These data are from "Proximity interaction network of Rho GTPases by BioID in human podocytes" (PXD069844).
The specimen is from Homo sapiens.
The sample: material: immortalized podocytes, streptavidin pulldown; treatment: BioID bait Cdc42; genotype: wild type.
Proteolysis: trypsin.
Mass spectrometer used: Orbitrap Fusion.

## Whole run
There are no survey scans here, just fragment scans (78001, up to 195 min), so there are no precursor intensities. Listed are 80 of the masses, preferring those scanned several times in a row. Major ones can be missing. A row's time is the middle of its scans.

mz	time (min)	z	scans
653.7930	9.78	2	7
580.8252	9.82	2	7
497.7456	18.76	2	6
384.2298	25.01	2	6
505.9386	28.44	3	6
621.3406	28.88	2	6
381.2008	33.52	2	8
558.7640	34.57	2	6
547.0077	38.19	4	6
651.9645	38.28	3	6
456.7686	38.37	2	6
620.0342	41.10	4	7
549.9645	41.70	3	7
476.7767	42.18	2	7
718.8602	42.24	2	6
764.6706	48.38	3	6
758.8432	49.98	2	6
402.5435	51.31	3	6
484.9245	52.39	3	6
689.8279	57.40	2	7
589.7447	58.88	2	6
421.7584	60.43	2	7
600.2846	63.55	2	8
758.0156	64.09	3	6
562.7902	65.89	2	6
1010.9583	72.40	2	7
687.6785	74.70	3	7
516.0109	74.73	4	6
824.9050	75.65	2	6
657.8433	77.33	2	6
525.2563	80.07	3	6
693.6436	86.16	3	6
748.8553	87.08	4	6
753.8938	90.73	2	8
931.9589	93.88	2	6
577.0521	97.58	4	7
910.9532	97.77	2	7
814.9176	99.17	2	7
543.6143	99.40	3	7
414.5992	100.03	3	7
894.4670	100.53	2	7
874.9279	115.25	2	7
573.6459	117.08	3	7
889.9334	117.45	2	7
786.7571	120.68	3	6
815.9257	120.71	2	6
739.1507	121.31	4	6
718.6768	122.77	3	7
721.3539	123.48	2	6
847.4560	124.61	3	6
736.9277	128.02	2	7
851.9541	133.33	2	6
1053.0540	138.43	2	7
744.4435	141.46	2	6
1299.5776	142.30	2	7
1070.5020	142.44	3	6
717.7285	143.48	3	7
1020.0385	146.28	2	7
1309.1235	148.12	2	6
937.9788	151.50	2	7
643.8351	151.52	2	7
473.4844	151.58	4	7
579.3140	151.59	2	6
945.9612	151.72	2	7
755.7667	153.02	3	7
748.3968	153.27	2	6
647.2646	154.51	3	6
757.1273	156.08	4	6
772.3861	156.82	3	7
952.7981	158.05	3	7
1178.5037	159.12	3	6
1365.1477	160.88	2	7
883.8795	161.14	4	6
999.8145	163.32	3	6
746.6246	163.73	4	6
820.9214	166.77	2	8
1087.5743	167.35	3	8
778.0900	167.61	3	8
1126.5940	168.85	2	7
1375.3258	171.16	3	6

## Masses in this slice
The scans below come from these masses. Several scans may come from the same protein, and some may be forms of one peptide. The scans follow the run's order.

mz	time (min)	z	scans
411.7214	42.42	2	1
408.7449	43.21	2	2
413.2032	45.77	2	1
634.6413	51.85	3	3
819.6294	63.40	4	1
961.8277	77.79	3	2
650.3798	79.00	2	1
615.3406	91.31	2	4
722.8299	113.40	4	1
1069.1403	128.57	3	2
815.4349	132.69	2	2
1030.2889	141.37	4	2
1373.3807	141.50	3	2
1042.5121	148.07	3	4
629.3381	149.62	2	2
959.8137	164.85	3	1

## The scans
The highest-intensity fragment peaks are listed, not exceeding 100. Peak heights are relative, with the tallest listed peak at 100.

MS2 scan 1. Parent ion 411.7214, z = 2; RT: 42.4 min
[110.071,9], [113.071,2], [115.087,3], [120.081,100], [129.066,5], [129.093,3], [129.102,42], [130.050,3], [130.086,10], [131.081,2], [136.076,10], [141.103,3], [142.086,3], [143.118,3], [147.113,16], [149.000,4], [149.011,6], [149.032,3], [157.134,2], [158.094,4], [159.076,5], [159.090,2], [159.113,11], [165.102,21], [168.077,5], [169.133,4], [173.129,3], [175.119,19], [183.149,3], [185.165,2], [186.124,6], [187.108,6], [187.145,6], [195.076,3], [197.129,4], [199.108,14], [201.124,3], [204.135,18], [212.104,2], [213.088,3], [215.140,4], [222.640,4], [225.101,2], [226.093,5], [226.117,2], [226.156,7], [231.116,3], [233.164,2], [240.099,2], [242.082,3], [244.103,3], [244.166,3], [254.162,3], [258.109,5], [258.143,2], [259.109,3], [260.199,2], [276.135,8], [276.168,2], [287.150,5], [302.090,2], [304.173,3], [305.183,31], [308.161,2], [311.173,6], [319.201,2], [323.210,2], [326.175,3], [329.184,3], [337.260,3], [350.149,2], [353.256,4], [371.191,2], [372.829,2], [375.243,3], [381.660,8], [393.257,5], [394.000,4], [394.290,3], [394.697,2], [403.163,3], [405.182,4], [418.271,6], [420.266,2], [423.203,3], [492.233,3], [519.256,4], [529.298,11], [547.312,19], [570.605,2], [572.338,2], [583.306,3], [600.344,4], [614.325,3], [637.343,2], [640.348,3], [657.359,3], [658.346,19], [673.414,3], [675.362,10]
Fragment assignments:
- y1, 147.113
- y2, 204.135
- y3, 305.183
- y4, 418.271
- y5, 547.312
- y6, 675.362
- b2, 276.135
- b3, 405.182
- y1-H2O, 129.102
- y1-NH3, 130.086
- y2-H2O, 186.124
- y2-NH3, 187.108
- y4-NH3 2+, 201.124
- y5-H2O, 529.298
- y6-H2O, 657.359
- y6-NH3, 658.346
- y6-H2O 2+, 329.184
- b2-NH3, 259.109
- internal TG-CO, 131.081
- internal TG, 159.076
- internal IT-CO, 187.145
- internal IT-H2O, 197.129
- internal IT, 215.140
- internal QE-H2O, 240.099
- internal QE, 258.109
- internal QEI, 371.191
- Imm-F, 120.081
Proposed sequence: FQEITGK, almost certain, 99%

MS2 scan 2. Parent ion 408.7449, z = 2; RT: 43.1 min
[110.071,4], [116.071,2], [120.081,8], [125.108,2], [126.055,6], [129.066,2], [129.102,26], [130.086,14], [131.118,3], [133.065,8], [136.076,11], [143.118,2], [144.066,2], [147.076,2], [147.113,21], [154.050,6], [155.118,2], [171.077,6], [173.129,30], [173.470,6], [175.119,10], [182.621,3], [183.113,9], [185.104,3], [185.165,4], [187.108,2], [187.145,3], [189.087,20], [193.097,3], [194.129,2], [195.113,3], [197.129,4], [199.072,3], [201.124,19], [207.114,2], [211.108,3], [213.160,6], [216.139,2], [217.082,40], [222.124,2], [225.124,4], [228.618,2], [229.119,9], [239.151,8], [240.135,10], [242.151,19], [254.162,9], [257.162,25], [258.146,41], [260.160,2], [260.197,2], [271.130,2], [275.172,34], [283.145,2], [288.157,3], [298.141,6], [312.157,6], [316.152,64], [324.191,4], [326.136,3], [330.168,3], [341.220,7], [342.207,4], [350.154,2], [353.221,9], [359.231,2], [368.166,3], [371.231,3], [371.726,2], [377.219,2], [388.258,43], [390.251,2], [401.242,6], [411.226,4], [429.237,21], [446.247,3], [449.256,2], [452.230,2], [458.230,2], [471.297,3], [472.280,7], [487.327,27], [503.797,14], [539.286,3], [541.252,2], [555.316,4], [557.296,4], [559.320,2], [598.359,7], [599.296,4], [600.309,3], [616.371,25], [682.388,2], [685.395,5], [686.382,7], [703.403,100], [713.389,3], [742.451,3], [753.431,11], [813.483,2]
Fragment assignments:
- y1, 147.113
- y2, 275.172
- y3, 388.258
- y4, 487.327
- y5, 616.371
- y6, 703.403
- b2, 201.124
- b3, 330.168
- b4, 429.237
- y1-H2O, 129.102
- y1-NH3, 130.086
- y2-H2O, 257.162
- y2-NH3, 258.146
- y3-NH3, 371.231
- y5-H2O, 598.359
- y6-H2O, 685.395
- y6-NH3, 686.382
- b2-H2O, 183.113
- b3-H2O, 312.157
- b4-H2O, 411.226
- a2, 173.129
- a4, 401.242
- internal VL-CO, 185.165
- internal SE-CO, 189.087
- internal SE-H2O, 199.072
- internal EV-H2O, 211.108
- internal VL, 213.160
- internal SE, 217.082
- internal EV, 229.119
- internal LQ, 242.151
- internal SEV-H2O, 298.141
- internal SEV, 316.152
- internal EVL-H2O, 324.191
- internal VLQ, 341.220
- internal EVL, 342.207
Proposed sequence: ISEVLQK, highly likely, 90%

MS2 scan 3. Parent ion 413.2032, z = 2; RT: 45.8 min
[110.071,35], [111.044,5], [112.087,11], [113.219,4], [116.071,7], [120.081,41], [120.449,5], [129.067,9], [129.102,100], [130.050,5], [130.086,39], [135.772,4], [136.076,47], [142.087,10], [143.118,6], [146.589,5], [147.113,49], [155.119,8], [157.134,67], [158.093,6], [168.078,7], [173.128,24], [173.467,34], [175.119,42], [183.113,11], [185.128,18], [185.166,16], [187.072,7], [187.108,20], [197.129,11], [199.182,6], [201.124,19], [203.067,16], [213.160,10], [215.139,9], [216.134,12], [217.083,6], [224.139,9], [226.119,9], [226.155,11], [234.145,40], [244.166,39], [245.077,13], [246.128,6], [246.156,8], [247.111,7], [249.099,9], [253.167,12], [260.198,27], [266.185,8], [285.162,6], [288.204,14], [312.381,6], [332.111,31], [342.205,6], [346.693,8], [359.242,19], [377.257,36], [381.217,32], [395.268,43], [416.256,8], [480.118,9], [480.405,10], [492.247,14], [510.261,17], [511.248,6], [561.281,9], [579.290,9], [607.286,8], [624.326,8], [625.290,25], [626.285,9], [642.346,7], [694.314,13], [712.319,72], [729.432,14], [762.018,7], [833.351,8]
Fragment assignments:
- y1, 147.113
- y2, 234.145
- y3, 381.217
- y4, 510.261
- y5, 625.290
- y6, 712.319
- b2, 201.124
- y1-H2O, 129.102
- y1-NH3, 130.086
- y2-H2O, 216.134
- y4-H2O, 492.247
- y5-H2O, 607.286
- y6-H2O, 694.314
- b2-H2O, 183.113
- a2, 173.128
- internal SDE, 332.111
- Imm-F, 120.081
Proposed sequence: LSDEFSK, almost certain, 99%

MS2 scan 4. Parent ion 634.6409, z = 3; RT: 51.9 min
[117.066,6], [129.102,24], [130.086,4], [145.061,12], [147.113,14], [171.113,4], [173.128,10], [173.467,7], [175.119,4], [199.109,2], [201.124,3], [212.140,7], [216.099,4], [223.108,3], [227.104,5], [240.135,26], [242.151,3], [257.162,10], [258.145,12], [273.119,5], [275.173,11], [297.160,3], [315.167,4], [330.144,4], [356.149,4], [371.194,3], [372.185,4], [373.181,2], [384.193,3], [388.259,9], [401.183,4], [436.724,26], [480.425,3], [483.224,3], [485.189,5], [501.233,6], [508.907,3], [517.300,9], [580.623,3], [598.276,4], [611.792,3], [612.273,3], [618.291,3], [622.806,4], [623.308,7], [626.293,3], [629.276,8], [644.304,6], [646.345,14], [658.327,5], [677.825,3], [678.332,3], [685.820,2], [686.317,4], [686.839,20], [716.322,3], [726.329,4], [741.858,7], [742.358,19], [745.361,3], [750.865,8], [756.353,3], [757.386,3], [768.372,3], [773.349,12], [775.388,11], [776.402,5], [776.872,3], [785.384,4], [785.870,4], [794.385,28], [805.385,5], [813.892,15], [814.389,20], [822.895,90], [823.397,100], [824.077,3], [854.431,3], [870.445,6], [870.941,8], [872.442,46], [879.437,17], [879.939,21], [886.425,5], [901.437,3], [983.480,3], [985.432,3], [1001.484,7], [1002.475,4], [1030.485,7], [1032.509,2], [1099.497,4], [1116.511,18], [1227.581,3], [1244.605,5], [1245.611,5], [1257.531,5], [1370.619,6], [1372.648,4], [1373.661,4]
Fragment assignments:
- y1, 147.113
- y2, 275.173
- y3, 388.259
- y4, 517.300
- y5, 646.345
- y6, 775.388
- y7, 872.442
- y7 2+, 436.724
- y8, 1001.484
- y9, 1116.511
- y10, 1244.605
- y10 2+, 622.806
- y12 2+, 686.839
- y13 2+, 750.865
- y14 2+, 794.385
- y15 2+, 822.895
- y16 2+, 879.437
- b2, 145.061
- b3, 258.145
- b4, 315.167
- b8, 658.327
- b10, 901.437
- b11, 1030.485
- b16 2+, 814.389
- y1-H2O, 129.102
- y1-NH3, 130.086
- y2-H2O, 257.162
- y6-H2O, 757.386
- y7-H2O, 854.431
- y8-H2O, 983.480
- y9-NH3, 1099.497
- y10-NH3, 1227.581
- y12-H2O 2+, 677.825
- y12-NH3 2+, 678.332
- y13-H2O 2+, 741.858
- y13-NH3 2+, 742.358
- y14-H2O 2+, 785.384
- y14-NH3 2+, 785.870
- y15-H2O 2+, 813.892
- b3-H2O, 240.135
- b4-H2O, 297.160
- b5-H2O, 384.193
- a2, 117.066
- internal LG, 171.113
- internal SL-CO, 173.128
- internal EP-CO, 199.109
- internal SL, 201.124
- internal SQ, 216.099
- internal EP, 227.104
- internal LQ, 242.151
- internal GSQ, 273.119
- internal GSQG, 330.144
- internal EPE, 356.149
- internal ELQ, 371.194
- internal EPEE, 485.189
- internal PEEEL, 598.276
- internal PEEELQ, 726.329
- y15 2+ isotope, 823.397
- y16 2+ isotope, 879.939
- y10 isotope, 1245.611
Proposed sequence: GSLGSQGAKDEPEEELQK, almost certain, 99%

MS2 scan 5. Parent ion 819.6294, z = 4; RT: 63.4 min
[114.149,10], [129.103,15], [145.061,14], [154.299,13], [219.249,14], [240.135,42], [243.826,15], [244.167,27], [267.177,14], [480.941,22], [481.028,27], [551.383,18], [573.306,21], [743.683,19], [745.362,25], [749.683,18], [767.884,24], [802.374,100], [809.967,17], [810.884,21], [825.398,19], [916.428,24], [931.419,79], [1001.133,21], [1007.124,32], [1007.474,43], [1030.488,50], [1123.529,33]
Fragment assignments:
- y2, 244.167
- y5, 573.306
- y7, 745.362
- y8, 802.374
- y9, 931.419
- b2, 145.061
- b11, 1030.488
- b22 2+, 1123.529
- b24 3+, 825.398
- y1-H2O, 129.103
- b3-H2O, 240.135
Proposed sequence: GSLGSQGAKDEPEEELQKGM[+15.9949]GTVEGGDQSNPK, highly likely, 90%

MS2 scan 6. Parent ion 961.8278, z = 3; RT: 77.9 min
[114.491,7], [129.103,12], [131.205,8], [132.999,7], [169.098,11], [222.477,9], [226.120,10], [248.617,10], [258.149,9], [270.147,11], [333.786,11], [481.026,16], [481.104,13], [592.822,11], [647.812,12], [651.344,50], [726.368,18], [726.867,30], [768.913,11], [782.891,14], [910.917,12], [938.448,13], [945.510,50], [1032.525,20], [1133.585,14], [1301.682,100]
Fragment assignments:
- y9, 945.510
- y11, 1133.585
- y13, 1301.682
- y13 2+, 651.344
- y1-H2O, 129.103
- y5-NH3 2+, 258.149
- b15-H2O 2+, 726.368
- internal PA, 169.098
- internal PQ, 226.120
- internal PAT, 270.147
- b15-H2O 2+ isotope, 726.867
Proposed sequence: KQEGPATQVDSAVGTLPATSPQSTSVQAK, about even, 60%

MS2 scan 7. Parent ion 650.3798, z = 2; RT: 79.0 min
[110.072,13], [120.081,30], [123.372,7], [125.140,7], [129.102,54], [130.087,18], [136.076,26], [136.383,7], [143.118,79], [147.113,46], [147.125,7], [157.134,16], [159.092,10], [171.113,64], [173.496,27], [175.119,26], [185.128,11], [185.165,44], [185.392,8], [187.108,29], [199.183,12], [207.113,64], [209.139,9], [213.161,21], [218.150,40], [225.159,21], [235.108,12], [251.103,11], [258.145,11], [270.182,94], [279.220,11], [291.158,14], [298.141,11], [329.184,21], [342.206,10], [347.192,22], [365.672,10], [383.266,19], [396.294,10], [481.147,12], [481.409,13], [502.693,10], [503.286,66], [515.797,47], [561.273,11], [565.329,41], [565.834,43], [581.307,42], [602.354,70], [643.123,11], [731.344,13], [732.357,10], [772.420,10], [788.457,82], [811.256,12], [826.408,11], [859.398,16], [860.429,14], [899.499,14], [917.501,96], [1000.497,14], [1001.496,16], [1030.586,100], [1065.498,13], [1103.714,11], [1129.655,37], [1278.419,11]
Fragment assignments:
- y1, 147.113
- y2, 218.150
- y3, 347.192
- y5, 503.286
- y6, 602.354
- y7, 788.457
- y8, 917.501
- y9, 1030.586
- y9 2+, 515.797
- y10, 1129.655
- y10 2+, 565.329
- b2, 171.113
- b3, 270.182
- b4, 383.266
- y1-H2O, 129.102
- y1-NH3, 130.087
- y3-H2O, 329.184
- y8-H2O, 899.499
- a2, 143.118
- internal IV-CO, 185.165
- internal IV, 213.161
- internal VLE, 342.206
- y10 2+ isotope, 565.834
Proposed sequence: GIVLEK[+58.0055]VGVEAK, more likely than not, 75%

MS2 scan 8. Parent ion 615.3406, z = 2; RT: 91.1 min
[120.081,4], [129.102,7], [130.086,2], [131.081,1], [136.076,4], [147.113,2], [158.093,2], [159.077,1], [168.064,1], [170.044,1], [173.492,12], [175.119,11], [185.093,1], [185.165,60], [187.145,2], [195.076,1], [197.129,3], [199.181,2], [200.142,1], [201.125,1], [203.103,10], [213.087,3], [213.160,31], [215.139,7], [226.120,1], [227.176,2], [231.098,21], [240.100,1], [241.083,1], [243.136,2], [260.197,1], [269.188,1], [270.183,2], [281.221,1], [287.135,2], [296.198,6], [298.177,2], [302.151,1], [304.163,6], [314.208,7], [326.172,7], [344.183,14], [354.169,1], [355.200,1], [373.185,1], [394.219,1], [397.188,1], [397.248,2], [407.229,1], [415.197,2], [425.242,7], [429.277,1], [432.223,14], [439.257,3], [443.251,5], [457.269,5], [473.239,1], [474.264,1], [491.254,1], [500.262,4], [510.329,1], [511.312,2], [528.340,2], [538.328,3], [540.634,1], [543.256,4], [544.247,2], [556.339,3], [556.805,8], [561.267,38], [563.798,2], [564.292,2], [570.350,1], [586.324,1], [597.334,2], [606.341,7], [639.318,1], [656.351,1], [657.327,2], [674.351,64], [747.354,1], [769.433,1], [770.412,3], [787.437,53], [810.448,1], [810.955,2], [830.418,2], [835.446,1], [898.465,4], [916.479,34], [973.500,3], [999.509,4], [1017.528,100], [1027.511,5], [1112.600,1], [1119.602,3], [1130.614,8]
Fragment assignments:
- y1, 175.119
- y2, 304.163
- y3, 432.223
- y4, 561.267
- y5, 674.351
- y6, 787.437
- y6 2+, 394.219
- y7, 916.479
- y8, 1017.528
- y9, 1130.614
- b2, 213.160
- b3, 314.208
- b4, 443.251
- b5, 556.339
- y1-NH3, 158.093
- y2-NH3, 287.135
- y3-NH3, 415.197
- y4-H2O, 543.256
- y5-NH3, 657.327
- y6-H2O, 769.433
- y6-NH3, 770.412
- y7-H2O, 898.465
- y8-H2O, 999.509
- y8-H2O 2+, 500.262
- y9-H2O, 1112.600
- y9-H2O 2+, 556.805
- b3-H2O, 296.198
- b4-H2O, 425.242
- b5-H2O, 538.328
- a2, 185.165
- a5, 528.340
- precursor-H2O 2+, 606.341
- internal LT-CO, 187.145
- internal LT-H2O, 197.129
- internal LL-CO, 199.181
- internal TE-CO, 203.103
- internal TE-H2O, 213.087
- internal LT, 215.139
- internal LL, 227.176
- internal TE, 231.098
- internal EL, 243.136
- internal LTE-H2O, 326.172
- internal LTE, 344.183
- internal LTEL, 457.269
Proposed sequence: VLTELLEQER, almost certain, 99%

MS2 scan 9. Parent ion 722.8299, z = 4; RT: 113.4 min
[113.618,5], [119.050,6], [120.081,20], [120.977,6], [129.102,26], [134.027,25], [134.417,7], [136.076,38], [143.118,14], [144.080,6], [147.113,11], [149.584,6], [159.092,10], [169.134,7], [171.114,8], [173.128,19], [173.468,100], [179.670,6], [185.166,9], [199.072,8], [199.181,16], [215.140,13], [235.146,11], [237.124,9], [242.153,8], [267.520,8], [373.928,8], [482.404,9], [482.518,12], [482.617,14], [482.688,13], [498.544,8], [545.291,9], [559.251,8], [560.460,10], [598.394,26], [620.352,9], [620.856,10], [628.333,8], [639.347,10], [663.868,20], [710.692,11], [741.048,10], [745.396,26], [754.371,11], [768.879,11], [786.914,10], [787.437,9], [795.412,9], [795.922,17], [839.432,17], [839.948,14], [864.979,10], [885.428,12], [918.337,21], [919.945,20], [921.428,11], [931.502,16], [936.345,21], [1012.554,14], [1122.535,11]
Fragment assignments:
- y1, 147.113
- y5, 598.394
- y8, 1012.554
- y10 2+, 620.352
- y11 2+, 663.868
- y12 2+, 745.396
- y13 2+, 795.922
- y14 2+, 839.432
- y15 2+, 919.945
- b4, 559.251
- b7, 936.345
- y1-H2O, 129.102
- y13-H2O 2+, 786.914
- b7-H2O, 918.337
- Imm-Y, 136.076
- Imm-W, 159.092
- y10 2+ isotope, 620.856
Proposed sequence: EKWDC[+58.0055]ESIC[+58.0055]STYSNLYNHPQLIK isolated at M+1, almost certain, 99%

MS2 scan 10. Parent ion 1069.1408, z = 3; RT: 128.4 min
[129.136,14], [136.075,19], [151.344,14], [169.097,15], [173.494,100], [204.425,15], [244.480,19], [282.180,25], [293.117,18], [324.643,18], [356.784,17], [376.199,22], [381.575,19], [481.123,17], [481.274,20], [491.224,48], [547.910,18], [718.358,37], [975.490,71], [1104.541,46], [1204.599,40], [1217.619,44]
Fragment assignments:
- y3, 376.199
- y4, 491.224
- y6, 718.358
- y9, 975.490
- y10, 1104.541
- y11, 1217.619
- internal YE, 293.117
- Imm-Y, 136.075
Proposed sequence: FYEQYDDDEIGALDNAELEGSIQVDSNR, about even, 60%

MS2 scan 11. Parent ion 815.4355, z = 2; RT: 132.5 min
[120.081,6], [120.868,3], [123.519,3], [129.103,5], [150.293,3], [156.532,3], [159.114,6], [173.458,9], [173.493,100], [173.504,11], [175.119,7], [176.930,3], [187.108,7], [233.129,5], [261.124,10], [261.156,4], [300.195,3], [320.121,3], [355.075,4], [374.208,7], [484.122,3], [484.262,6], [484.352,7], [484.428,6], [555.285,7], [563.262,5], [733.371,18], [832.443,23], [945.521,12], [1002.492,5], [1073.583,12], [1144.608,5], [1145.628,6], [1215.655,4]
Fragment assignments:
- y1, 175.119
- y4, 563.262
- y6, 733.371
- y7, 832.443
- y8, 945.521
- y9, 1073.583
- y10, 1144.608
- y11, 1215.655
- b2, 187.108
- b3, 300.195
- a2, 159.114
Proposed sequence: SVLDAAQIVGLNC[+58.0055]LR, almost certain, 99%

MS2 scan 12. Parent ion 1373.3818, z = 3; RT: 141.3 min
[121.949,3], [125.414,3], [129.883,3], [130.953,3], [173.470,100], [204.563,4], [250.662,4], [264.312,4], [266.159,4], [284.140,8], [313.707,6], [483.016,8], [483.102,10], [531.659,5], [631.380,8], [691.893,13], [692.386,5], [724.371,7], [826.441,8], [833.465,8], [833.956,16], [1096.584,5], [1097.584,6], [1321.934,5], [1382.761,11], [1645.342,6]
Fragment assignments:
- y6, 631.380
- y13, 1382.761
- y13 2+, 691.893
- y15 2+, 833.465
- b8, 724.371
- b12, 1096.584
- b17 2+, 826.441
- y30-H2O 2+, 1645.342
- b12 isotope, 1097.584
Proposed sequence: KGAGNPQASTLALQSNITQC[+58.0055]LLGQPWPLNEAQVQASVVK, about even, 60%

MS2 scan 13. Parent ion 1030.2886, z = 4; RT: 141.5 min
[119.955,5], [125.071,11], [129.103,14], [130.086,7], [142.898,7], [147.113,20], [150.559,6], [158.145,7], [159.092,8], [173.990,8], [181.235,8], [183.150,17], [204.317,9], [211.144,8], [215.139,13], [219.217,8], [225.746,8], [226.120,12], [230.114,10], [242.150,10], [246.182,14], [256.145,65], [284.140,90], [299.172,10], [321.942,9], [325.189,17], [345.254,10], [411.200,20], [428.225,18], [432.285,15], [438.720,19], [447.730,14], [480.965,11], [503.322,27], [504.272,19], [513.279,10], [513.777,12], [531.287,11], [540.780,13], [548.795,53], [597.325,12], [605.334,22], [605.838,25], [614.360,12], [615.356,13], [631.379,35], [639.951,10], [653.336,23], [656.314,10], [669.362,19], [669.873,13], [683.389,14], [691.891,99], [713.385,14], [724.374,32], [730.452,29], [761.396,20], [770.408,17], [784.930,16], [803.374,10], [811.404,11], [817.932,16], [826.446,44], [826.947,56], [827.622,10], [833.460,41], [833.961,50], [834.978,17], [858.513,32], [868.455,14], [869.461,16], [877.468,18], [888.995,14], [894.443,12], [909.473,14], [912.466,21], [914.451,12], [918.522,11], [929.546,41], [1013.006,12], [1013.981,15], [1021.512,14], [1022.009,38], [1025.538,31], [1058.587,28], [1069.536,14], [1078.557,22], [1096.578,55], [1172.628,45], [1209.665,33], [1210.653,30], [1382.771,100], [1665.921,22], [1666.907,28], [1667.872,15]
Fragment assignments:
- y1, 147.113
- y2, 246.182
- y3, 345.254
- y4, 432.285
- y5, 503.322
- y6, 631.379
- y7, 730.452
- y8, 858.513
- y9, 929.546
- y10, 1058.587
- y11, 1172.628
- y13, 1382.771
- y13 2+, 691.891
- y14 2+, 784.930
- y15, 1665.921
- y15 2+, 833.460
- b5, 428.225
- b7, 653.336
- b8, 724.374
- b9, 811.404
- b10, 912.466
- b11, 1025.538
- b11 2+, 513.279
- b12, 1096.578
- b12 2+, 548.795
- b13, 1209.665
- b13 2+, 605.334
- b14 2+, 669.362
- b17 2+, 826.446
- b20 2+, 1021.512
- y1-H2O, 129.103
- y1-NH3, 130.086
- y6-NH3, 614.360
- b5-NH3, 411.200
- b10-H2O, 894.443
- b10-H2O 2+, 447.730
- b11-H2O 2+, 504.272
- b12-H2O, 1078.557
- b16-NH3 2+, 761.396
- b17-NH3 2+, 817.932
- b18-NH3 2+, 868.455
- b20-NH3 2+, 1013.006
- b21-NH3 2+, 1069.536
- internal PL-CO, 183.150
- internal PL, 211.144
- internal TL, 215.139
- internal PQ, 226.120
- internal TQ, 230.114
- internal LQ, 242.150
- internal PW-CO, 256.145
- internal PW, 284.140
- internal LGQ, 299.172
- internal PLN, 325.189
- Imm-W, 159.092
- b11 2+ isotope, 513.777
- b13 2+ isotope, 605.838
- b17 2+ isotope, 826.947
- y15 2+ isotope, 833.961
Proposed sequence: KGAGNPQASTLALQSNITQC[+58.0055]LLGQPWPLNEAQVQASVVK, almost certain, 99%

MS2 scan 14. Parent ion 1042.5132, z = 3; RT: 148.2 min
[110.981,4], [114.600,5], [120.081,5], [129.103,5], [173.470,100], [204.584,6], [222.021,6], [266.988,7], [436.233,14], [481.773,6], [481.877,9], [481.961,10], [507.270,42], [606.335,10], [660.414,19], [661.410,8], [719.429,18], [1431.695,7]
Fragment assignments:
- y4, 436.233
- y5, 507.270
- y6, 606.335
- y7, 719.429
- b6, 660.414
- b13, 1431.695
- Imm-F, 120.081
Proposed sequence: KITAFVPNDGC[+58.0055]LNFIEENDEVLVAGFGR, about even, 60%

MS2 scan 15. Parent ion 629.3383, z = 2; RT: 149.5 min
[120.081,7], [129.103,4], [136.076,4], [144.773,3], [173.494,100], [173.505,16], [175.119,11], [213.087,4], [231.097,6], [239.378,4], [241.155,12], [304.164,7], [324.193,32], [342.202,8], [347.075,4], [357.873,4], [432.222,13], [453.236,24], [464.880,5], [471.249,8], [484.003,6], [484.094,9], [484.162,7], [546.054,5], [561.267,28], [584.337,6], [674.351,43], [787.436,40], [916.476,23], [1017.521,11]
Relative to scan 8, this peptide measures about 28.00 Da heavier. Recurring here: scan 8's y1, y2, y3, y4, y5, y6, y7 and y8. Shifted by that mass: that scan's b2 to 241.155, b3 to 342.202, b4 to 471.249, b5 to 584.337.
Fragment assignments:
- y1, 175.119
- y2, 304.164
- y3, 432.222
- y4, 561.267
- y5, 674.351
- y6, 787.436
- y7, 916.476
- y8, 1017.521
- b2, 241.155
- b3, 342.202
- b4, 471.249
- b5, 584.337
- b3-H2O, 324.193
- b4-H2O, 453.236
- internal TE-H2O, 213.087
- internal TE, 231.097
Proposed sequence: [+27.9949]-VLTELLEQER, highly likely, 90%

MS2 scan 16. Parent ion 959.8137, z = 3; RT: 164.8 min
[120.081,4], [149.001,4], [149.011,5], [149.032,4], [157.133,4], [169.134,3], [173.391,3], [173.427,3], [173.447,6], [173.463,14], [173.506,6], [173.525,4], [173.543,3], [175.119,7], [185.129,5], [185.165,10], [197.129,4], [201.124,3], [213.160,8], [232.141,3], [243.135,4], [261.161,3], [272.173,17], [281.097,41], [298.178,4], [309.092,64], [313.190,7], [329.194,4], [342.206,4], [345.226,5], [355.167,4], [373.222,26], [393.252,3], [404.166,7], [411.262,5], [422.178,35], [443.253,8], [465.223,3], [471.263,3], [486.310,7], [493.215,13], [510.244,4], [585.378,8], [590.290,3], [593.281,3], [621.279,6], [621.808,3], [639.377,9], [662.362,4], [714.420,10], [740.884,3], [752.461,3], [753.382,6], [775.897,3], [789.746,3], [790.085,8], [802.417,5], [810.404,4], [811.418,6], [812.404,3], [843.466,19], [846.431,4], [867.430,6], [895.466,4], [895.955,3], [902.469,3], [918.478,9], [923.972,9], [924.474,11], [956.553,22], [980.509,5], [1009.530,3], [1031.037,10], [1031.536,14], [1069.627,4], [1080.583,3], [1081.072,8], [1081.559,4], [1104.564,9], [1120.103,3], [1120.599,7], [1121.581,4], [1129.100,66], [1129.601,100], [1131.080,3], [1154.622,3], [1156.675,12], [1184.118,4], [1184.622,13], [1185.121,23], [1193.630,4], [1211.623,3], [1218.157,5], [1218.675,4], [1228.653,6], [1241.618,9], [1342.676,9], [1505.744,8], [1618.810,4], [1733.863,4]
Fragment assignments:
- y1, 175.119
- y2, 232.141
- y3, 345.226
- y6, 662.362
- y8, 918.478
- y9, 1104.564
- y10, 1241.618
- y11, 1342.676
- y12, 1505.744
- y12 2+, 753.382
- y13, 1618.810
- y14, 1733.863
- y14 2+, 867.430
- y15 2+, 923.972
- y16 2+, 980.509
- y17 2+, 1031.037
- y18 2+, 1080.583
- y19 2+, 1129.100
- y21 2+, 1228.653
- b2, 309.092
- b3, 422.178
- b4, 493.215
- b5, 621.279
- b9, 1031.536
- y19-H2O 2+, 1120.103
- y19-NH3 2+, 1120.599
- y20-H2O 2+, 1184.118
- y20-NH3 2+, 1184.622
- b3-H2O, 404.166
- a2, 281.097
- a4, 465.223
- a5, 593.281
- internal PVT, 298.178
- internal LAQ, 313.190
- internal PVTLLD, 639.377
- Imm-F, 120.081
- y15 2+ isotope, 924.474
- y19 2+ isotope, 1129.601
- y20-NH3 2+ isotope, 1185.121
Proposed sequence: C[+58.0055]FLAQPVTLLDIYTHWQQTSELGR, almost certain, 99%
Probable second peptide in the scan: VLETPQEIHTVSSEAVSLLEEVITPR, charge 3, m/z 959.51; its peaks: b2 213.160, y2 272.173, b3 342.206, y3 373.222, b4 443.253, y4 486.310, y5 585.378, y6 714.420, y7 843.466, y8 956.553, y10 1156.675

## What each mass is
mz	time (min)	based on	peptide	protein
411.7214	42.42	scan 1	FQEITGK	HBS1L
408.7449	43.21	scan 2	ISEVLQK	CKAP4
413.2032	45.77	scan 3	LSDEFSK	DDX50
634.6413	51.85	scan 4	GSLGSQGAKDEPEEELQK	TCOF1
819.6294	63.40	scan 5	GSLGSQGAKDEPEEELQKGM[+15.9949]GTVEGGDQSNPK	TCOF1
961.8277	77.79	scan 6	KQEGPATQVDSAVGTLPATSPQSTSVQAK (uncertain)	a variant or close relative of TCOF1, if the peptide is right
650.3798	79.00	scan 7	GIVLEK[+58.0055]VGVEAK (uncertain)	RPS23, if the peptide is right
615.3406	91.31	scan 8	VLTELLEQER	TCOF1
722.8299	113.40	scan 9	EKWDC[+58.0055]ESIC[+58.0055]STYSNLYNHPQLIK isolated at M+1	LTV1
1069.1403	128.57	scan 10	FYEQYDDDEIGALDNAELEGSIQVDSNR (uncertain)	LTV1, if the peptide is right
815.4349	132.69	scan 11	SVLDAAQIVGLNC[+58.0055]LR	HSPH1
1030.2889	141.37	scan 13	KGAGNPQASTLALQSNITQC[+58.0055]LLGQPWPLNEAQVQASVVK	TCOF1
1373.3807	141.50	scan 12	KGAGNPQASTLALQSNITQC[+58.0055]LLGQPWPLNEAQVQASVVK (uncertain)	TCOF1, if the peptide is right
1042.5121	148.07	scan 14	KITAFVPNDGC[+58.0055]LNFIEENDEVLVAGFGR (uncertain)	RPS23, if the peptide is right
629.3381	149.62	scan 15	[+27.9949]-VLTELLEQER	TCOF1
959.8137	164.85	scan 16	C[+58.0055]FLAQPVTLLDIYTHWQQTSELGR	TCOF1

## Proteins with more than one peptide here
- Scans 4, 5, 8, 13, 15 and 16: 5 peptides of Treacle protein (TCOF1, Q13428). These scans cover residues 38-61, 1279-1327 and 1406-1437 of its 1488 residues. Scans 6 and 12 may belong here too.